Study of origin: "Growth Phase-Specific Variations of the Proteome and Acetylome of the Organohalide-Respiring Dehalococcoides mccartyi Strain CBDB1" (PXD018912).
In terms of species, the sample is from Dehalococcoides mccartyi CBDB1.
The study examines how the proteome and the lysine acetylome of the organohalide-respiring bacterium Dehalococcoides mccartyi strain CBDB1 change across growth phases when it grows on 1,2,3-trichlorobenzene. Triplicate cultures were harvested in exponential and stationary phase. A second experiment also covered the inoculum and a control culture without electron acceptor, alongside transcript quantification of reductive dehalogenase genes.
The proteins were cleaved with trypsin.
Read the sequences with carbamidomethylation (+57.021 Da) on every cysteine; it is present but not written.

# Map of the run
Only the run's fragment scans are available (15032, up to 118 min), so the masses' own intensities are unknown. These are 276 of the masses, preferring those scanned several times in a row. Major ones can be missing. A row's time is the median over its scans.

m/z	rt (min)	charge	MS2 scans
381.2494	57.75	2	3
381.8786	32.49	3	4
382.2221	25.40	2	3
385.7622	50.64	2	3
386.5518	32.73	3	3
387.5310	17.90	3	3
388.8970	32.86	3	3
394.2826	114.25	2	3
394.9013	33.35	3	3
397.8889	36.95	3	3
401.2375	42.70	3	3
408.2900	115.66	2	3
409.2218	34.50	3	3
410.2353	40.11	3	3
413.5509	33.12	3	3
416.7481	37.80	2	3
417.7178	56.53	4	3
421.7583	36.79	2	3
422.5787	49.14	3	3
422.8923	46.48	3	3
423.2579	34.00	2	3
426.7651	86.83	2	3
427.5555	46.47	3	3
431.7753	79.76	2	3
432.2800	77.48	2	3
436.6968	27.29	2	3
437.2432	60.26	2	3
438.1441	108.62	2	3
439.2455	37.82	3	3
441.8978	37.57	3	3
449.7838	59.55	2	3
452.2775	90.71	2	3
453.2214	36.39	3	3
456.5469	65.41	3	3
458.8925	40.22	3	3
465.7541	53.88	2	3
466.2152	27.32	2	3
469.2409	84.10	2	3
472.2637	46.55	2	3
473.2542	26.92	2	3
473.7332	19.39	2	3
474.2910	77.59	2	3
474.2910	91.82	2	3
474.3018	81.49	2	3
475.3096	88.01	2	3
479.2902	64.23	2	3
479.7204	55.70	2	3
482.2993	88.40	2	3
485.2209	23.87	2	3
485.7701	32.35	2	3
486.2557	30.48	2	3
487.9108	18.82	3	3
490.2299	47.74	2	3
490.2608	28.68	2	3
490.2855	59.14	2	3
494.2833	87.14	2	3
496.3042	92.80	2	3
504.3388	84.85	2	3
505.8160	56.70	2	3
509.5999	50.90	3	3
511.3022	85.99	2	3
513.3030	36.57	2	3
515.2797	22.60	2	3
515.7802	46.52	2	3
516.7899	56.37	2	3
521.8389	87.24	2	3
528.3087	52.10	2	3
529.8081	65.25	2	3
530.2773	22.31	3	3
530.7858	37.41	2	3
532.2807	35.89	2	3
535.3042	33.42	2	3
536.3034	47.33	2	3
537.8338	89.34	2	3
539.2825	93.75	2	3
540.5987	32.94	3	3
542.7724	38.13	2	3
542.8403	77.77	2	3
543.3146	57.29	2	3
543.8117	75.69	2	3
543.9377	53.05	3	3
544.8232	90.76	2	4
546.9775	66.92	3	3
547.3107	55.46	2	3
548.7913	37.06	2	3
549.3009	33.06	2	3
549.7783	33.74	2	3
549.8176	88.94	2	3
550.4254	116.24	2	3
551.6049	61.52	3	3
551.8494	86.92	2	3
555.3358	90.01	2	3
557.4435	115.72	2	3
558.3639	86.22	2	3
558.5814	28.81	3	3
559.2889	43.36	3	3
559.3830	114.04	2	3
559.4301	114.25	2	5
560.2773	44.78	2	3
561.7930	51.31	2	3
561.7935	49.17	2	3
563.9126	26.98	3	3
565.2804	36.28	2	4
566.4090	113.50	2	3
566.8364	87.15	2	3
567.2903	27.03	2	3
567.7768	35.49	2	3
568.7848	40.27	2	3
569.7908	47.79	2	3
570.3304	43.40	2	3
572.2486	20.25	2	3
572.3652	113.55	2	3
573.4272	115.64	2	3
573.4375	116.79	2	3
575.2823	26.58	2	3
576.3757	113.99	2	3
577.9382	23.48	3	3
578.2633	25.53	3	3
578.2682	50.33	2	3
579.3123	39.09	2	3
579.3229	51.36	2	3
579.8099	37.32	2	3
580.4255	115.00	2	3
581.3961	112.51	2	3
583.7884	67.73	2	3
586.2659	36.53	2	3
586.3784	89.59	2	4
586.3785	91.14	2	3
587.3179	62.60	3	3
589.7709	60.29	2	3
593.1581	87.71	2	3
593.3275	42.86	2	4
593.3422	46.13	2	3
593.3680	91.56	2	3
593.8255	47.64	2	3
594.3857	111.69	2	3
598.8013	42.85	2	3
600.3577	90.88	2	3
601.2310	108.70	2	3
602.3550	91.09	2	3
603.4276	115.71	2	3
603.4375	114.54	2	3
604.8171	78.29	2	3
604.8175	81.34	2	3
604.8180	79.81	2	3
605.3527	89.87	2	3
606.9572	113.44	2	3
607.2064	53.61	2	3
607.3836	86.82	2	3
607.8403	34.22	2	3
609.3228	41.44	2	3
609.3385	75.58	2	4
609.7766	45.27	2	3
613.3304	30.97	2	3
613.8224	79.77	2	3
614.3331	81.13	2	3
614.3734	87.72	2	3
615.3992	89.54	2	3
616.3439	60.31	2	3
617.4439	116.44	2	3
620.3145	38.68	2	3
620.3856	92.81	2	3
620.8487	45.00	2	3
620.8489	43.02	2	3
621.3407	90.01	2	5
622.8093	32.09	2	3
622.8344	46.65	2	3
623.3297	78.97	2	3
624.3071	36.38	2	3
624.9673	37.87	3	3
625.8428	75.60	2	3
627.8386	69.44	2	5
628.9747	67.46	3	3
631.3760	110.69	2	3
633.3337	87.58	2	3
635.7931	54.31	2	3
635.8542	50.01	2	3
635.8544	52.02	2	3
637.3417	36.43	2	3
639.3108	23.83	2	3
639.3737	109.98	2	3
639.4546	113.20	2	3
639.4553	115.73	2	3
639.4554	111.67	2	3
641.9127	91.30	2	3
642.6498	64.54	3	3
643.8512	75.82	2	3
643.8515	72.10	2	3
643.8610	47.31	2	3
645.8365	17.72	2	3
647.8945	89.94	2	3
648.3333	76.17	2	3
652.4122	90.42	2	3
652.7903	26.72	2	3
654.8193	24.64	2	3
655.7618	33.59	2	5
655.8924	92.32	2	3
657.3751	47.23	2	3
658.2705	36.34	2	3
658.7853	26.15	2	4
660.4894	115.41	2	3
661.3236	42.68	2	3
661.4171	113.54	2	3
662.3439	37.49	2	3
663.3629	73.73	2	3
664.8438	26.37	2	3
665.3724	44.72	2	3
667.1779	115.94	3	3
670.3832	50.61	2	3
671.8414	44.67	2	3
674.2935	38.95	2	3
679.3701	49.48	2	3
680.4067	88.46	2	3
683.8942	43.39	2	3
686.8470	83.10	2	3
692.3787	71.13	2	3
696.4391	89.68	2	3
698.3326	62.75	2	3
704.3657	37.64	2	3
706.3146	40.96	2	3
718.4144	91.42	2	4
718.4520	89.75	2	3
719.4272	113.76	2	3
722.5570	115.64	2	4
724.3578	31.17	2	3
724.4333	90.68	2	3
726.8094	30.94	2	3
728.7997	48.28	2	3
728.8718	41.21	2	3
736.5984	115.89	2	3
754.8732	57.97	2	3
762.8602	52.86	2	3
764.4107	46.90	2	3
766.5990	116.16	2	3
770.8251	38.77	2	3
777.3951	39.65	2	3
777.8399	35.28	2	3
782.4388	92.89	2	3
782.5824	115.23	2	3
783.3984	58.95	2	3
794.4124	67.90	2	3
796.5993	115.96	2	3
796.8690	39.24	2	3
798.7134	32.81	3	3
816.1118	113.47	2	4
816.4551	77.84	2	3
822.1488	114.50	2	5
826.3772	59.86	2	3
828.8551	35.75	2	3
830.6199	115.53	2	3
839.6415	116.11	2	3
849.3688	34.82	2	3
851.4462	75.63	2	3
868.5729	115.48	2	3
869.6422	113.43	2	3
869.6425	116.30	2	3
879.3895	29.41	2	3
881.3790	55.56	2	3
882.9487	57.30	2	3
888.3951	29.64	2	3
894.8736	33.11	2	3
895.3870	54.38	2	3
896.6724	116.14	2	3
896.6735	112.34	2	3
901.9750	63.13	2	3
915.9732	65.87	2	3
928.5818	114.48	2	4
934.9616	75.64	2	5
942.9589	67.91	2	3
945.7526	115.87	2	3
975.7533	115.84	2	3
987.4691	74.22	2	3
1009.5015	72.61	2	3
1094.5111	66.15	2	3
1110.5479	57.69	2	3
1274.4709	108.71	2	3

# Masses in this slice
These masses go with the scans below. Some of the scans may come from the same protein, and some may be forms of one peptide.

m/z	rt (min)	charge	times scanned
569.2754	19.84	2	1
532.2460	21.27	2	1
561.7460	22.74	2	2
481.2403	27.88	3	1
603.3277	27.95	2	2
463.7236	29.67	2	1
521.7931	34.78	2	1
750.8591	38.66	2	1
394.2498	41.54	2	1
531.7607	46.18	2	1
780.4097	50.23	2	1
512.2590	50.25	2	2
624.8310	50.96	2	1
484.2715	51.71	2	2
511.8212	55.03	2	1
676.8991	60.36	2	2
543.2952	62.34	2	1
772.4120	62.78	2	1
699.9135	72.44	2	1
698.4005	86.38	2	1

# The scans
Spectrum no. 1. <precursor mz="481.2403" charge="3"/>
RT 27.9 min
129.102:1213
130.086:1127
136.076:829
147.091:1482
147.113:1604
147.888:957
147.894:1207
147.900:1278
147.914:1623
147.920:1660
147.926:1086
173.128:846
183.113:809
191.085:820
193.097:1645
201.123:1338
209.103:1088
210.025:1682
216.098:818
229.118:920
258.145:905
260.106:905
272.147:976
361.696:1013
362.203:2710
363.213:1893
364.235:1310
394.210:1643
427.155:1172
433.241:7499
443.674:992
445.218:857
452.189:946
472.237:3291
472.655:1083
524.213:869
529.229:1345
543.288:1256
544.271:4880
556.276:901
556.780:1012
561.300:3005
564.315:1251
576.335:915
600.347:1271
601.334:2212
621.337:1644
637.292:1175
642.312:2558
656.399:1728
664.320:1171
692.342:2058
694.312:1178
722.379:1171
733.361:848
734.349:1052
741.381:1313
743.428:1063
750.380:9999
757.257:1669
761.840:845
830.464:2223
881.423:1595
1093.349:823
First choice: IIHAEGEMQASQK [99%]
From: SPFH domain protein (cbdbA831, A0A916KMH1)
Ion assignments: y1-18 129.102, y1-17 130.086, y1 147.113, internal HA 209.103, internal SQ 216.098, y2-17 258.145, internal MQ 260.106, y5-18^2 272.147, y3 362.203, b3 364.235, y4 433.241, y5-18 543.288, y5-17 544.271, y5 561.300, b5 564.315, b6 621.337, y6 692.342, a7 722.379, b7 750.380, b8 881.423

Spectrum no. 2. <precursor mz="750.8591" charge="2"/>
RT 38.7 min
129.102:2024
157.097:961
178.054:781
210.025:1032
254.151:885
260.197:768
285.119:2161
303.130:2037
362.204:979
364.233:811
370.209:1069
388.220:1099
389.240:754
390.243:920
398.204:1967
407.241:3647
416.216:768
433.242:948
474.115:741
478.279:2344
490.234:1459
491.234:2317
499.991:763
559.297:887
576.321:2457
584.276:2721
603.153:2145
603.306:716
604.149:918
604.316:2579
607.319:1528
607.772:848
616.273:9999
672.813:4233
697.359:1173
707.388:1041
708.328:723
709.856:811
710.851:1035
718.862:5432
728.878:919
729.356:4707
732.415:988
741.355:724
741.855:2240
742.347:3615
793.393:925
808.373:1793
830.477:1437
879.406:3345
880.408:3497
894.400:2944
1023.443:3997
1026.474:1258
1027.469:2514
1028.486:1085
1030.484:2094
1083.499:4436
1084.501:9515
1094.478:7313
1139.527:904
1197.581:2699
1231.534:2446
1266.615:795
First choice: (+43.01)-IIHAEGEM(+15.99)QASQK [80%]
From: SPFH domain protein (cbdbA831, A0A916KMH1), if the peptide is right
Ion assignments: a1 129.102, b1 157.097, y3 362.204, b3 407.241, y4-17 416.216, y4 433.242, b4 478.279, y11-64^2 584.276, b5 607.319, y11^2 616.273, y12^2 672.813, y6 708.328, precursor-64^2 718.862, precursor-18^2 741.855, precursor-17^2 742.347, b7 793.393, y8 894.400, y9 1023.443, y10-64 1030.484, y10 1094.478, b10 1139.527, y11 1231.534

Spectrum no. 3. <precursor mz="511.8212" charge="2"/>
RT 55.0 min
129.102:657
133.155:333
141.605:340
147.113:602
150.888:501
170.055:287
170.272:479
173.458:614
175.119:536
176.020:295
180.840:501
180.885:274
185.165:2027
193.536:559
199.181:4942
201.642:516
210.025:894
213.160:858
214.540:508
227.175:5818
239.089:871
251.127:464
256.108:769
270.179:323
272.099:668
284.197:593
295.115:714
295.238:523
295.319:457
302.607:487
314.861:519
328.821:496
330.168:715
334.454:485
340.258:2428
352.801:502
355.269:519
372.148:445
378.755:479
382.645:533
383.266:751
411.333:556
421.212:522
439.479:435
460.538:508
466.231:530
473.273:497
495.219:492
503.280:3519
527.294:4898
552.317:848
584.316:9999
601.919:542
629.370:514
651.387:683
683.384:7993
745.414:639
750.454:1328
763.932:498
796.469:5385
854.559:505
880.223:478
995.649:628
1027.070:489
First choice: LLIVGPGTPR [99%]
From: Glycosyl transferase, group 1 family protein (cbdbA942, A0A916NVA6)
Ion assignments: y1 175.119, internal IV-28 185.165, a2 199.181, internal IV 213.160, b2 227.175, internal IVG 270.179, b3 340.258, internal LIVG 383.266, y5 527.294, y6 584.316, y7 683.384, y8 796.469

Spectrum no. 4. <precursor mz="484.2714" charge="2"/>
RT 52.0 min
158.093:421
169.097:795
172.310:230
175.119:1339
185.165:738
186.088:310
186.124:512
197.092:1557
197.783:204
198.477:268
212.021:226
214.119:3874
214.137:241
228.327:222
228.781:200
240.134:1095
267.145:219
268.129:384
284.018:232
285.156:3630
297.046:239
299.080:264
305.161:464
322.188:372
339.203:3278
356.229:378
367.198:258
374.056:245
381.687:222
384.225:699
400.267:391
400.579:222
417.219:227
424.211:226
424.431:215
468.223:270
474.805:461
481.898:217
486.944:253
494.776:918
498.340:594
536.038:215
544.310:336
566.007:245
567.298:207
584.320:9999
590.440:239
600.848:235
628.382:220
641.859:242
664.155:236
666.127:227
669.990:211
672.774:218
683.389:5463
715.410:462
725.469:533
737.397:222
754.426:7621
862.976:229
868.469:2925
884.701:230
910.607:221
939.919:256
First choice: VNAVVYFR [99%]
From: SPFH domain protein (cbdbA831, A0A916KMH1)
Ion assignments: y1-17 158.093, y1 175.119, internal NA 186.088, a2 186.124, b2-17 197.092, b2 214.119, b3-18 267.145, b3-17 268.129, b3 285.156, y2-17 305.161, y2 322.188, a4 356.229, b4-17 367.198, b4 384.225, y3-17 468.223, y4-17 567.298, y4 584.320, y5 683.389, y6-17 737.397, y6 754.426, y7 868.469

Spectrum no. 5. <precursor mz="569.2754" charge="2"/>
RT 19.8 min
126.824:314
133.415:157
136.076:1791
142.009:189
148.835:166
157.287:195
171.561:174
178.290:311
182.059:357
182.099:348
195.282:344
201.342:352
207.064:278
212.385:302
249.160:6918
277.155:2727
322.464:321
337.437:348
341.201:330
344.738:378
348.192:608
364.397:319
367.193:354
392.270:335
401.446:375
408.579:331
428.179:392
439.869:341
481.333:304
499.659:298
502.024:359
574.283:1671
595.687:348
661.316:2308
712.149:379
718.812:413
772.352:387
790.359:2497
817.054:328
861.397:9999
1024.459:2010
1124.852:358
First choice: IYAESPSQDK [99%]
From: Phosphoglucomutase (cbdbA474, A0A916KLZ3)
Ion assignments: imm. Y 136.076, a2 249.160, b2 277.155, b3 348.192, internal PSQD 428.179, y5 574.283, b6 661.316, y7-18 772.352, y7 790.359, y8 861.397, y9 1024.459

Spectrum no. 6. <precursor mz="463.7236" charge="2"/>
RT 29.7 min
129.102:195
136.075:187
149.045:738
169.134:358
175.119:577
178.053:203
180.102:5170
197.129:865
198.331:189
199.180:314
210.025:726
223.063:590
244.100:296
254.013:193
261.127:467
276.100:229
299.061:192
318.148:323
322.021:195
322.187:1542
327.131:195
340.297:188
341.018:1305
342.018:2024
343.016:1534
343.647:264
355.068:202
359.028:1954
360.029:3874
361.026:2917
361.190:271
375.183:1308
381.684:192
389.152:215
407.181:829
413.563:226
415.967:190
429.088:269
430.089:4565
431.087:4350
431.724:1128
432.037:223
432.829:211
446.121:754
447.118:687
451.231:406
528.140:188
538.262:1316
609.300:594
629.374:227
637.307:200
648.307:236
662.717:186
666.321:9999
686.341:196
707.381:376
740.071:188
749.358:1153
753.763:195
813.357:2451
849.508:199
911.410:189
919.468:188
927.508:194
First choice: IM(+15.99)GASEFR [99%]
From: Peptide ABC transporter, permease protein (cbdbA1461, A0A916NVY1)
Ion assignments: y1 175.119, b2-64 197.129, b2 261.127, internal M(+15.99)GA 276.100, b3 318.148, y2 322.187, y7-64^2 375.183, y7^2 407.181, precursor-64^2 431.724, y3 451.231, y4 538.262, y5 609.300, y6-18 648.307, y6 666.321, y7-64 749.358, y7 813.357

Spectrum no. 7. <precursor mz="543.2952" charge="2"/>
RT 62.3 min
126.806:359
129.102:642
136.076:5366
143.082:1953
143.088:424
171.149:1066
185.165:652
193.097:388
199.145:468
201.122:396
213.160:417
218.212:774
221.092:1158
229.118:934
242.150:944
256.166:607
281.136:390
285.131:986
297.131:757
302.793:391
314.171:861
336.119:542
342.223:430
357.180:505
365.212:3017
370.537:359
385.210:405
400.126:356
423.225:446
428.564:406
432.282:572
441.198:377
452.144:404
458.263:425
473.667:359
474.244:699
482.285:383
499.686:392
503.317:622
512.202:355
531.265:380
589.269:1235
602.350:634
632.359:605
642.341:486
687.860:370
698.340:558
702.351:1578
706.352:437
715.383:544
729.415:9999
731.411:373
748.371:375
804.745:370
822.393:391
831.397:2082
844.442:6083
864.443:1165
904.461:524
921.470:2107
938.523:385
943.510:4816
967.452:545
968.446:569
First choice: (+43.01)-VVDPEASVVK [85%]
From: SPFH domain protein (cbdbA831, A0A916KMH1)
Ion assignments: y1-18 129.102, b1 143.082, internal VV-28 171.149, internal VV 199.145, b2 242.150, b3 357.180, y7^2 365.212, y4 432.282, internal VDPE 441.198, y5 503.317, y6 632.359, y7 729.415, b8-18 822.393, y8 844.442, b9-18 921.470, y9 943.510

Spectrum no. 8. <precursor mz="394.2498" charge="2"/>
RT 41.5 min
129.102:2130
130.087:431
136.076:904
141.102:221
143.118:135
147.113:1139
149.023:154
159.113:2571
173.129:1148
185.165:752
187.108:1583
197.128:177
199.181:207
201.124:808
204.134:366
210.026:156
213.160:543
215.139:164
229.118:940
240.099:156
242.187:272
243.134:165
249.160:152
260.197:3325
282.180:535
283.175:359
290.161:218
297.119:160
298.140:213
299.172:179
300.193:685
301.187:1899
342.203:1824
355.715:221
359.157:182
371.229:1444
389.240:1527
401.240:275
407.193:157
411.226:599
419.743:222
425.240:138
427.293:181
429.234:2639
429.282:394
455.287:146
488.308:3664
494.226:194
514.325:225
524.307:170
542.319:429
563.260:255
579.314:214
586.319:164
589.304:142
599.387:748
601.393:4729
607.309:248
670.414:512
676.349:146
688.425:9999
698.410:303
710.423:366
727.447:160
First choice: VSIVEIK [99%]
From: SPFH domain protein (cbdbA831, A0A916KMH1)
Ion assignments: y1-18 129.102, y1-17 130.087, y1 147.113, a2 159.113, internal SI-28 173.129, internal IV-28 185.165, b2 187.108, internal SI 201.124, internal IV 213.160, internal EI-28 215.139, internal VE 229.118, y2-18 242.187, internal EI 243.134, y2 260.197, b3-18 282.180, b3 300.193, internal IVE 342.203, y3-18 371.229, y3 389.240, internal SIVE 429.234, internal IVEI 455.287, y4 488.308, y5 601.393, y6-18 670.414, y6 688.425

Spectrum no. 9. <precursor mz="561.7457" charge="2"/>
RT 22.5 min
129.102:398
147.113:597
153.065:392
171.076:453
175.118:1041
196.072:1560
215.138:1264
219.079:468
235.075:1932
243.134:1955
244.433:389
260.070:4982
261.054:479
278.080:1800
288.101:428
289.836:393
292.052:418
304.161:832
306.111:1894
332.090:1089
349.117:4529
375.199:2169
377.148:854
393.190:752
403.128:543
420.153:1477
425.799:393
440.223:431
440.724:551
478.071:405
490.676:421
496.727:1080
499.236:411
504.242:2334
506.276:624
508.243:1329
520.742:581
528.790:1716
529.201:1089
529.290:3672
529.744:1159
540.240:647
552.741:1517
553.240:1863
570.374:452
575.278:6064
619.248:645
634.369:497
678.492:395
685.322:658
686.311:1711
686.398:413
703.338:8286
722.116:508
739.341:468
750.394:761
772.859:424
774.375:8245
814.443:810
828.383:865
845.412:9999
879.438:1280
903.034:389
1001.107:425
First choice: (+43.01)-SM(+15.99)AAQAEAER [90%]
From: SPFH domain protein (cbdbA831, A0A916KMH1)
Ion assignments: y1 175.118, internal M(+15.99)A 219.079, b2-18 260.070, b2 278.080, y2 304.161, b3 349.117, y3 375.199, b4 420.153, y9^2 496.727, y4 504.242, precursor-64^2 529.744, precursor-18^2 552.741, precursor-17^2 553.240, y5 575.278, b6 619.248, y6-18 685.322, y6-17 686.311, y6 703.338, y7 774.375, y8-17 828.383, y8 845.412

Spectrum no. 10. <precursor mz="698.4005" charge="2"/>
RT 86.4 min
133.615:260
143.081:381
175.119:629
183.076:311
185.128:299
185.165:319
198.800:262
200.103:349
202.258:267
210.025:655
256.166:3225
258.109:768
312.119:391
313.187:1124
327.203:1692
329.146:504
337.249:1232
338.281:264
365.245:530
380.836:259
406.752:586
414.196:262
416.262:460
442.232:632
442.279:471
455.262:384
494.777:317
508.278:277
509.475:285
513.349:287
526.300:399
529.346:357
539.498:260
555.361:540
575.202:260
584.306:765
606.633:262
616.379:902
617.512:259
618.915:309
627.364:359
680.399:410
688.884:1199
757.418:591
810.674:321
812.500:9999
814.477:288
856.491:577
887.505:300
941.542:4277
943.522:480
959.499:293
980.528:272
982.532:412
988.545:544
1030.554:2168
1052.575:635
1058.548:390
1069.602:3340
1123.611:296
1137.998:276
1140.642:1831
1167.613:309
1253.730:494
First choice: (+43.01)-VIAQEPVSLQLR [85%]
From: SPFH domain protein (cbdbA831, A0A916KMH1)
Ion assignments: b1 143.081, y1 175.119, internal IA 185.128, internal AQ 200.103, b2 256.166, internal QE 258.109, internal IAQ 313.187, b3 327.203, internal AQE 329.146, y7^2 406.752, y3 416.262, internal IAQE 442.232, b4 455.262, y9-18^2 526.300, y4 529.346, b5 584.306, y5 616.379, y11^2 627.364, y7 812.500, y8 941.542, y9-17 1052.575, y9 1069.602, y10-17 1123.611, y10 1140.642, y11 1253.730

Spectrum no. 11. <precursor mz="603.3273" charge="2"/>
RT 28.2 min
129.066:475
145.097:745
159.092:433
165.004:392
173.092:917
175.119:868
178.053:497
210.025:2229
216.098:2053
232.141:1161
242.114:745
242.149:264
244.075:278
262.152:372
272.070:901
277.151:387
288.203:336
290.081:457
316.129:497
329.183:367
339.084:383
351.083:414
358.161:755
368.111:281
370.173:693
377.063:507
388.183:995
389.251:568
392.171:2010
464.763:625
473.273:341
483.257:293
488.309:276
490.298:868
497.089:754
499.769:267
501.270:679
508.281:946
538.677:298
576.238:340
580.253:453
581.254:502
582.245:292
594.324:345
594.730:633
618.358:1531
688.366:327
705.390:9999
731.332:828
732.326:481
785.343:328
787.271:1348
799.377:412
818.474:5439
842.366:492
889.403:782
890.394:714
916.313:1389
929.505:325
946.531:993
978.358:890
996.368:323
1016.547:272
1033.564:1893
First choice: ATSQISQTTLR [99%]
From: SPFH domain protein (cbdbA831, A0A916KMH1)
Ion assignments: a2 145.097, b2 173.092, y1 175.119, internal SQ 216.098, b3-18 242.114, internal QI 242.149, y2 288.203, internal SQI 329.183, b4-18 370.173, b4 388.183, y3 389.251, y8-18^2 464.763, y4-17 473.273, b5-18 483.257, y4 490.298, b5 501.270, y9-18^2 508.281, precursor-18^2 594.324, y5 618.358, y6-17 688.366, y6 705.390, y7 818.474, y8-17 929.505, y8 946.531, y9-17 1016.547, y9 1033.564

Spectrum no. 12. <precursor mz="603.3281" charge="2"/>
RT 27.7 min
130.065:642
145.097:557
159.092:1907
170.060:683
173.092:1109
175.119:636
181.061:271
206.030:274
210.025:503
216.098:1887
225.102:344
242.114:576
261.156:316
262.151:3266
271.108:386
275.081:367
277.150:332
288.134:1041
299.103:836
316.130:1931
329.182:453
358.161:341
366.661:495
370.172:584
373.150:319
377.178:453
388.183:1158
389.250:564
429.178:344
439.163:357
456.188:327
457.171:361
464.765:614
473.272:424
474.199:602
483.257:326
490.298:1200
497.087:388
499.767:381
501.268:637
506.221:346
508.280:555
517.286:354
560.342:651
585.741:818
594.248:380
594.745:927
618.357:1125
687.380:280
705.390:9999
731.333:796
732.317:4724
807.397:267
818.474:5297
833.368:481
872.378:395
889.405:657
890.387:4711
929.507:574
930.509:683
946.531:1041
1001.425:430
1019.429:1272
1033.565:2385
Same precursor as scan 11. Shared peaks include scan 11's y1, y3, y4, y5, y6, y7, y8 and y9.
First choice: ATSQISQTTLR [99%]
From: SPFH domain protein (cbdbA831, A0A916KMH1)
Ion assignments: a2 145.097, b2 173.092, y1 175.119, internal SQ 216.098, b3-18 242.114, internal SQI 329.182, b4-18 370.172, b4 388.183, y3 389.250, y8-18^2 464.765, y4-17 473.272, b5-18 483.257, y4 490.298, b5 501.268, y9-18^2 508.280, y9^2 517.286, y5 618.357, y6-18 687.380, y6 705.390, y7 818.474, y8-17 929.507, y8 946.531, y9 1033.565

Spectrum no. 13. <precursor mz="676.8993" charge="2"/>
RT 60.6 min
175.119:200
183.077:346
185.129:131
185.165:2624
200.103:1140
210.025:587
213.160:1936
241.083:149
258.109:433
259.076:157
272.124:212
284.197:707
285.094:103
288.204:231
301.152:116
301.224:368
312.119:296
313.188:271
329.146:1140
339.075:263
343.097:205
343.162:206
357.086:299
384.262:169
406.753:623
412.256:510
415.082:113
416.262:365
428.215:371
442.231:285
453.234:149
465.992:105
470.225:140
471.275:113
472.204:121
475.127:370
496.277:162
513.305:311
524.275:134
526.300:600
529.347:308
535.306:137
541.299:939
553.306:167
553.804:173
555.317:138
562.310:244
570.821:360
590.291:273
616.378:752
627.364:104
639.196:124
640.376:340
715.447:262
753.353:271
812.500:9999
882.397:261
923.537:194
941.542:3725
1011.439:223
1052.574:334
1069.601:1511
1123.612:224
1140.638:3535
Relative to scan 10, the neutral mass is about 43.00 Da lighter. The peaks in common include scan 10's y4, y5, y7, y7^2, y8, y9, y10 and y11^2. Moved by the same mass: scan 10's b2 to 213.160, b3 to 284.197, b4 to 412.256, b5 to 541.299.
First choice: VIAQEPVSLQLR [99%]
From: SPFH domain protein (cbdbA831, A0A916KMH1)
Ion assignments: y1 175.119, internal IA 185.129, a2 185.165, internal AQ 200.103, b2 213.160, internal QE 258.109, b3 284.197, y2 288.204, internal IAQ 313.188, internal AQE 329.146, a4 384.262, y7^2 406.753, b4 412.256, y3 416.262, internal IAQE 442.231, y8^2 471.275, a5 513.305, b5-17 524.275, y9-18^2 526.300, y4 529.347, y9^2 535.306, b5 541.299, y10-17^2 562.310, y10^2 570.821, y5 616.378, y11^2 627.364, y6 715.447, y7 812.500, y8-18 923.537, y8 941.542, y9-17 1052.574, y9 1069.601, y10-17 1123.612, y10 1140.638

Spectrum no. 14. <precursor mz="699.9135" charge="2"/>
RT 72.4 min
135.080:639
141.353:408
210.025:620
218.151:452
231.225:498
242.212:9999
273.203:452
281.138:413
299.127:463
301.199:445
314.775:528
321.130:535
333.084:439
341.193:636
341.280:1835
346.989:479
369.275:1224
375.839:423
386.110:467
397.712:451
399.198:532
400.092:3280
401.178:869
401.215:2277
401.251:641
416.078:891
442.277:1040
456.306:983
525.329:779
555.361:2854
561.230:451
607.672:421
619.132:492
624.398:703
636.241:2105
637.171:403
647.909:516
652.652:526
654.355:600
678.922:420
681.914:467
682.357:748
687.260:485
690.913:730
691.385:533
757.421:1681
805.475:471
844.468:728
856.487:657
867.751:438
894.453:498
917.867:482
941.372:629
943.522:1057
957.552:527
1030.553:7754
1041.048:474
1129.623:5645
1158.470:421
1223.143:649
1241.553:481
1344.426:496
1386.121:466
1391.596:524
First choice: no peptide assigned

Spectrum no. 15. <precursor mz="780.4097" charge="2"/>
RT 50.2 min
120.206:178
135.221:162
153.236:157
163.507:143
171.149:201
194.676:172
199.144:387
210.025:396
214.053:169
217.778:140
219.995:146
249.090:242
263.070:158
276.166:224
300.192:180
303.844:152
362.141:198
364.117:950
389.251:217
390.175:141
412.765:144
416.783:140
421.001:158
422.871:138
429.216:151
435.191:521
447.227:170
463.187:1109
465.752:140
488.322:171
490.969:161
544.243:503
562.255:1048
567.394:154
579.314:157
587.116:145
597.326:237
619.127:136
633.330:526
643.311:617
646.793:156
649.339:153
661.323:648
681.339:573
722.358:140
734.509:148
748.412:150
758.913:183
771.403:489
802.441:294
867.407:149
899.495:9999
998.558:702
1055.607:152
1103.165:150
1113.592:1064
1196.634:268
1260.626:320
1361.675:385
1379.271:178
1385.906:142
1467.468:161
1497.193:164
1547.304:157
First choice: VVTM(+15.99)DVPGQEVITR [99%]
From: SPFH domain protein (cbdbA831, A0A916KMH1)
Ion assignments: a2 171.149, b2 199.144, internal TM(+15.99) 249.090, internal M(+15.99)D 263.070, y2 276.166, b3 300.192, internal M(+15.99)DV 362.141, internal TM(+15.99)D 364.117, y3 389.251, b4-18 429.216, b4 447.227, internal VTM(+15.99)D 463.187, y4 488.322, b5-18 544.243, b5 562.255, b6-64 597.326, a6 633.330, b6-18 643.311, y12-64^2 649.339, b6 661.323, y12^2 681.339, y13-17^2 722.358, precursor-64^2 748.412, precursor-18^2 771.403, y7 802.441, y8 899.495, y9 998.558, y10 1113.592, y11-64 1196.634, y11 1260.626, y12 1361.675

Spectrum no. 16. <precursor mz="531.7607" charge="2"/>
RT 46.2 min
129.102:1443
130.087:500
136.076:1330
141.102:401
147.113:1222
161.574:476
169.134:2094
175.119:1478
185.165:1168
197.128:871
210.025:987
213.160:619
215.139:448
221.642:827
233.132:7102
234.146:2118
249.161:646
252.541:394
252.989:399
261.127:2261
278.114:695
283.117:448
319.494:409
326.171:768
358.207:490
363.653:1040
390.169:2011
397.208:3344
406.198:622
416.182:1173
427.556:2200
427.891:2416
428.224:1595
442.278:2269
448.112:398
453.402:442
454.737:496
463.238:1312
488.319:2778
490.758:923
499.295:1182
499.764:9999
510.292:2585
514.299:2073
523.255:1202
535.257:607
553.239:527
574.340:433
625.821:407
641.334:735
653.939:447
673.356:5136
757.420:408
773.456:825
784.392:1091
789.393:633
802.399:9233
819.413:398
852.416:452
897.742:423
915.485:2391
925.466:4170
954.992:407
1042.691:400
First choice: M(+15.99)LEYLYSK [99%]
From: Phosphoglucomutase (cbdbA474, A0A916KLZ3)
Ion assignments: y1-18 129.102, y1-17 130.087, imm. Y 136.076, y1 147.113, b2-64 197.128, a2 233.132, y2 234.146, b2 261.127, b3-64 326.171, b3 390.169, y3 397.208, internal LEY 406.198, precursor-64^2 499.764, y4 510.292, precursor-17^2 523.255, y5 673.356, y6-18 784.392, y6 802.399, b7-64 852.416, y7 915.485

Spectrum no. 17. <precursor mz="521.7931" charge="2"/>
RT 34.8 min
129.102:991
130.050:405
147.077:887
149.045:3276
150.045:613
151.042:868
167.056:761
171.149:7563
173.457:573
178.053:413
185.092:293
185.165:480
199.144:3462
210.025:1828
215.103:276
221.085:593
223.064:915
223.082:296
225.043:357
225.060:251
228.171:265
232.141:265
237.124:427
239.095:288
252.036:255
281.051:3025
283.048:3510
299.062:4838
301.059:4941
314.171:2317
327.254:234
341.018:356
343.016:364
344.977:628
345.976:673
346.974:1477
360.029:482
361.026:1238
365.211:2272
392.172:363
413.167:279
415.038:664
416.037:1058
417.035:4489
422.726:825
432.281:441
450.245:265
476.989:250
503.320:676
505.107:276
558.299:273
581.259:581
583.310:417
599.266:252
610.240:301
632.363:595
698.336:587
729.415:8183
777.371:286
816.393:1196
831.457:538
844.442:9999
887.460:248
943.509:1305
Against scan 7, this peptide measures about 43.00 Da lighter. Shared peaks include scan 7's y4, y5, y6, y7, y7^2, y8 and y9. Shifted by that mass: scan 7's b2 to 199.144, b3 to 314.171.
First choice: VVDPEASVVK [99%]
From: SPFH domain protein (cbdbA831, A0A916KMH1)
Ion assignments: y1-18 129.102, a2 171.149, b2 199.144, internal VD 215.103, y2-18 228.171, b3 314.171, y7^2 365.211, internal DPEA 413.167, y8^2 422.726, y4 432.281, y5 503.320, internal PEASVV 583.310, y6 632.363, b7 698.336, y7 729.415, y8 844.442, y9 943.509

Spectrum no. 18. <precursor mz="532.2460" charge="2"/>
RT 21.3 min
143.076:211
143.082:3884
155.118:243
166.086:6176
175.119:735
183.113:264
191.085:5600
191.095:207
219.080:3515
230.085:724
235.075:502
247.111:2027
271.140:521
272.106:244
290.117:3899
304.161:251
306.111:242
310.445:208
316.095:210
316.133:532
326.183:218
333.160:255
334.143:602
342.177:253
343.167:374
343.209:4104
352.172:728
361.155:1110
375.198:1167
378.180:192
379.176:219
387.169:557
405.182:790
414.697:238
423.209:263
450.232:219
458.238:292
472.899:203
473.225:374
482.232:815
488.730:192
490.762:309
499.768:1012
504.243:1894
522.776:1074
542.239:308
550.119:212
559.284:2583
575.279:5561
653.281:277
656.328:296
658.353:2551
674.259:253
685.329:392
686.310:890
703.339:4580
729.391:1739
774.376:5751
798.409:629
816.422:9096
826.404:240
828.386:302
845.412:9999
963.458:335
Relative to scan 9, this peptide measures about 59.00 Da lighter. Recurring here: that scan's y1, y2, y3, y4, y5, y6, y7 and y8. Moved by the same mass: that scan's b2 to 219.080, b3 to 290.117, b4 to 361.155.
First choice: SMAAQAEAER [99%]
From: SPFH domain protein (cbdbA831, A0A916KMH1)
Ion assignments: internal AA 143.082, y1 175.119, a2 191.085, b2 219.080, internal AAQ 271.140, b3-18 272.106, b3 290.117, y2 304.161, a4 333.160, internal AAQA 342.177, y6-18^2 343.167, y6^2 352.172, b4 361.155, y3 375.198, y7-17^2 379.176, y8-17^2 414.697, y8^2 423.209, y9^2 488.730, y4 504.243, b6-18 542.239, y5 575.279, y6-18 685.329, y6-17 686.310, y6 703.339, y7 774.376, y8-17 828.386, y8 845.412

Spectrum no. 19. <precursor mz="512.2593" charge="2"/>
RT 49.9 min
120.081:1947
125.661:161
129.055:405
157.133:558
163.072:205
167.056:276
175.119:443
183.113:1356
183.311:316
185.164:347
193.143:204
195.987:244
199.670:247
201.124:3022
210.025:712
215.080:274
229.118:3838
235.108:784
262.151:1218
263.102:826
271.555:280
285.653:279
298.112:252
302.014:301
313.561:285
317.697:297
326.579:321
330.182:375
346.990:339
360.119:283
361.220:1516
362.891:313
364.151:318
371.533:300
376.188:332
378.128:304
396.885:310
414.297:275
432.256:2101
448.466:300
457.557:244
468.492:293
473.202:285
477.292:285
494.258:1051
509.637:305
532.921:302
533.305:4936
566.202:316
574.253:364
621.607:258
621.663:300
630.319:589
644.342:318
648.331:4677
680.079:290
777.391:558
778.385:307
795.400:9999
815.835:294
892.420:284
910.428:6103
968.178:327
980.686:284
First choice: LDFDTAVSR [99%]
From: Phosphoglucomutase (cbdbA474, A0A916KLZ3)
Ion assignments: imm. F 120.081, y1 175.119, a2 201.124, b2 229.118, internal DF-28 235.108, y2 262.151, internal DF 263.102, y3 361.220, internal FDT 364.151, b3 376.188, internal DFD 378.128, y4 432.256, b4-18 473.202, y5 533.305, b5-18 574.253, y6-18 630.319, y6 648.331, y7-18 777.391, y7 795.400, y8-18 892.420, y8 910.428

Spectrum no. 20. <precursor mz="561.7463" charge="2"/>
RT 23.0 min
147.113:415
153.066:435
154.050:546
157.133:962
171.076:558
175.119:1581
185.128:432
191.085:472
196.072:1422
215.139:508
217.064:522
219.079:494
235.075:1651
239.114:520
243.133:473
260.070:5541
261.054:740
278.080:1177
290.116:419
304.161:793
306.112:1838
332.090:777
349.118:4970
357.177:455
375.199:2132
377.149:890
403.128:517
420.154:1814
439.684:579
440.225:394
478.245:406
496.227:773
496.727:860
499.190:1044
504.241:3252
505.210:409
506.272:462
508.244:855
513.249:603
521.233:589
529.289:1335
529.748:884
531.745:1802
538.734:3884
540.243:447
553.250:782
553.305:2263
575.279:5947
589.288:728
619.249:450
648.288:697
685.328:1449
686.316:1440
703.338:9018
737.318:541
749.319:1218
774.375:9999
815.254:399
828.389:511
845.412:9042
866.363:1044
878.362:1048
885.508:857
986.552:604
The same precursor as scan 9. The peaks in common include scan 9's y2, y3, y4, y5, y6, y7, y8 and y9^2.
First choice: (+43.01)-SM(+15.99)AAQAEAER [90%]
From: SPFH domain protein (cbdbA831, A0A916KMH1)
Ion assignments: y1 175.119, internal M(+15.99)A-28 191.085, internal M(+15.99)A 219.079, b2-18 260.070, b2 278.080, internal M(+15.99)AA 290.116, y2 304.161, b3 349.118, y3 375.199, b4 420.154, y9^2 496.727, y4 504.241, precursor-64^2 529.748, y5 575.279, b6 619.249, y6-18 685.328, y6-17 686.316, y6 703.338, y7 774.375, y8-17 828.389, y8 845.412

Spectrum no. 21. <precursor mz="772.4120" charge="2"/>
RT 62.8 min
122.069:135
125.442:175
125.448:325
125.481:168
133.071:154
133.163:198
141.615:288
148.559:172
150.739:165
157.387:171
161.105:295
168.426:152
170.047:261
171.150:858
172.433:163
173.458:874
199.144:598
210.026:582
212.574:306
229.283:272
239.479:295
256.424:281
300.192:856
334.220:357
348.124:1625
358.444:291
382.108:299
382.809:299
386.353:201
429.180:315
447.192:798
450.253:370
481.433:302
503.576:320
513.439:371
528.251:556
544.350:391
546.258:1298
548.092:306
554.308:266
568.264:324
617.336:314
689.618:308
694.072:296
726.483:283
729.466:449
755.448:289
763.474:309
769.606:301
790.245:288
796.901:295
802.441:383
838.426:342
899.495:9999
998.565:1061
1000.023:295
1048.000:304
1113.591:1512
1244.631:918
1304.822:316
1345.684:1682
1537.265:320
Relative to scan 15, this peptide measures about 16.00 Da lighter. The peaks in common include scan 15's b2, b3, y7, y8, y9 and y10. Shifted by that mass: that scan's b5 to 546.258, y11 to 1244.631, y12 to 1345.684.
First choice: VVTMDVPGQEVITR [90%]
From: SPFH domain protein (cbdbA831, A0A916KMH1)
Ion assignments: a2 171.150, b2 199.144, b3 300.192, internal TMD 348.124, internal VTMD 447.192, y8^2 450.253, b5-18 528.251, b5 546.258, y7 802.441, y8 899.495, y9 998.565, y10 1113.591, y11 1244.631, y12 1345.684

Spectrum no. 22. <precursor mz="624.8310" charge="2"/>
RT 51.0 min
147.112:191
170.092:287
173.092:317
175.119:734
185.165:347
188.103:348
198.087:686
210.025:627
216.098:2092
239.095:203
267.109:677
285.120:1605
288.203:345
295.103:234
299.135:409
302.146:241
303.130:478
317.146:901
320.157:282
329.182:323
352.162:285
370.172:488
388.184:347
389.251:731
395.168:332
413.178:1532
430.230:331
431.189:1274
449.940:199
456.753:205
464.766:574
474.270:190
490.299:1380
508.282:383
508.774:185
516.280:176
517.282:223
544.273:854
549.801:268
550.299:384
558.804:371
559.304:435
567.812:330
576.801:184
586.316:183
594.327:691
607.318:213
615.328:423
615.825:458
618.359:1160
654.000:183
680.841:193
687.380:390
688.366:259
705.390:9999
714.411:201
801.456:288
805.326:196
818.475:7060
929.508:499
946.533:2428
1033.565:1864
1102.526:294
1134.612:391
Against scan 12, the neutral mass is about 43.01 Da heavier. Recurring here: scan 12's y3, y4, y5, y6, y7, y8, y9 and y9^2. Moved by the same mass: that scan's b2 to 216.098, b4 to 431.189, b5 to 544.273.
First choice: (+43.01)-ATSQISQTTLR [90%]
From: SPFH domain protein (cbdbA831, A0A916KMH1)
Ion assignments: y1 175.119, a2 188.103, b2-18 198.087, b2 216.098, b3-18 285.120, y2 288.203, internal TSQ-18 299.135, b3 303.130, internal TSQ 317.146, internal SQI 329.182, y3 389.251, b4-18 413.178, internal TSQI 430.230, b4 431.189, y8-18^2 464.766, y4 490.299, y9-18^2 508.282, y9-17^2 508.774, a5 516.280, y9^2 517.282, b5 544.273, y10-18^2 558.804, y10-18^2 13C 559.304, y10^2 567.812, precursor-18^2 615.825, y5 618.359, y6-18 687.380, y6-17 688.366, y6 705.390, y7 818.475, y8-17 929.508, y8 946.533, y9 1033.565, y10 1134.612

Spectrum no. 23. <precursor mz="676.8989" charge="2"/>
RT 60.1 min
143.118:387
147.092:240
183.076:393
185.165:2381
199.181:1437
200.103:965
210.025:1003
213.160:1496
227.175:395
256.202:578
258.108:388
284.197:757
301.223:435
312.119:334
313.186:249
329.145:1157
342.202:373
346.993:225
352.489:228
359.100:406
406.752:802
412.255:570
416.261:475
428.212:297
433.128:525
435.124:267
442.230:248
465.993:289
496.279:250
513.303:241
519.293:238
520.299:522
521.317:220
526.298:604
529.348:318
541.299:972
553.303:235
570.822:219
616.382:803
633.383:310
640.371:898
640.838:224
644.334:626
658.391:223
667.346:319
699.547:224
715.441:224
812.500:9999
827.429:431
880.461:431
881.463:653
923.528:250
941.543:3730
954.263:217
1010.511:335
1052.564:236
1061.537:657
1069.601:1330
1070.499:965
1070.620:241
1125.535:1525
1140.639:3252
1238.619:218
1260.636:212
Same precursor as scan 13. The peaks in common include scan 13's y5, y6, y7, y7^2, y8, y9, y10 and y10^2.
First choice: VIAQEPVSLQLR [99%]
From: SPFH domain protein (cbdbA831, A0A916KMH1)
Ion assignments: a2 185.165, internal AQ 200.103, b2 213.160, a3 256.202, internal QE 258.108, b3 284.197, internal IAQ 313.186, internal AQE 329.145, y7^2 406.752, b4 412.255, y3 416.261, internal IAQE 442.230, a5 513.303, y9-18^2 526.298, y4 529.348, b5 541.299, y10^2 570.822, y5 616.382, y6 715.441, y7 812.500, y8-18 923.528, y8 941.543, y9 1069.601, y10 1140.639

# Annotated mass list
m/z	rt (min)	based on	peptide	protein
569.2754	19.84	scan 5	IYAESPSQDK	cbdbA474
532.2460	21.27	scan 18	SMAAQAEAER	cbdbA831
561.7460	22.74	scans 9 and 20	(+43.01)-SM(+15.99)AAQAEAER	cbdbA831
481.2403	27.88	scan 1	IIHAEGEMQASQK	cbdbA831
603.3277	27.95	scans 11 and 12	ATSQISQTTLR	cbdbA831
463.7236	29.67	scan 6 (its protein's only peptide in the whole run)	IM(+15.99)GASEFR	Peptide ABC transporter, permease protein (A0A916NVY1) (rests on one peptide)
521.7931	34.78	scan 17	VVDPEASVVK	cbdbA831
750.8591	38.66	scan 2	(+43.01)-IIHAEGEM(+15.99)QASQK (uncertain)	cbdbA831, if the peptide is right
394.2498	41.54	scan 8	VSIVEIK	cbdbA831
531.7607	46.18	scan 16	M(+15.99)LEYLYSK	cbdbA474
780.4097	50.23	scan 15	VVTM(+15.99)DVPGQEVITR	cbdbA831
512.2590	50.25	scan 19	LDFDTAVSR	cbdbA474
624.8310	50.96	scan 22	(+43.01)-ATSQISQTTLR	cbdbA831
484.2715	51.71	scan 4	VNAVVYFR	cbdbA831
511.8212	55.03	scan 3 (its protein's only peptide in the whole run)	LLIVGPGTPR	cbdbA942 (rests on one peptide)
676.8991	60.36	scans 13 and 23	VIAQEPVSLQLR	cbdbA831
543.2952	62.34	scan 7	(+43.01)-VVDPEASVVK	cbdbA831
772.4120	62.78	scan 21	VVTMDVPGQEVITR	cbdbA831
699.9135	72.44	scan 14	unlabelled	-
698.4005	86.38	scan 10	(+43.01)-VIAQEPVSLQLR	cbdbA831

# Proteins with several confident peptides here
- Scans 1, 4, 7, 8, 9, 10, 11, 12, 13, 15, 17, 18, 20, 21, 22 and 23: 8 peptides of SPFH domain protein (cbdbA831, A0A916KMH1). These scans cover residues 68-81, 88-105, 112-122, 159-165, 176-185, 191-203 and 210-221 of its 267 residues. Scan 2 may belong here too.
- Scans 5, 16 and 19: 3 peptides of Phosphoglucomutase (cbdbA474, A0A916KLZ3). These scans cover residues 143-151, 371-378 and 448-457 of its 471 residues.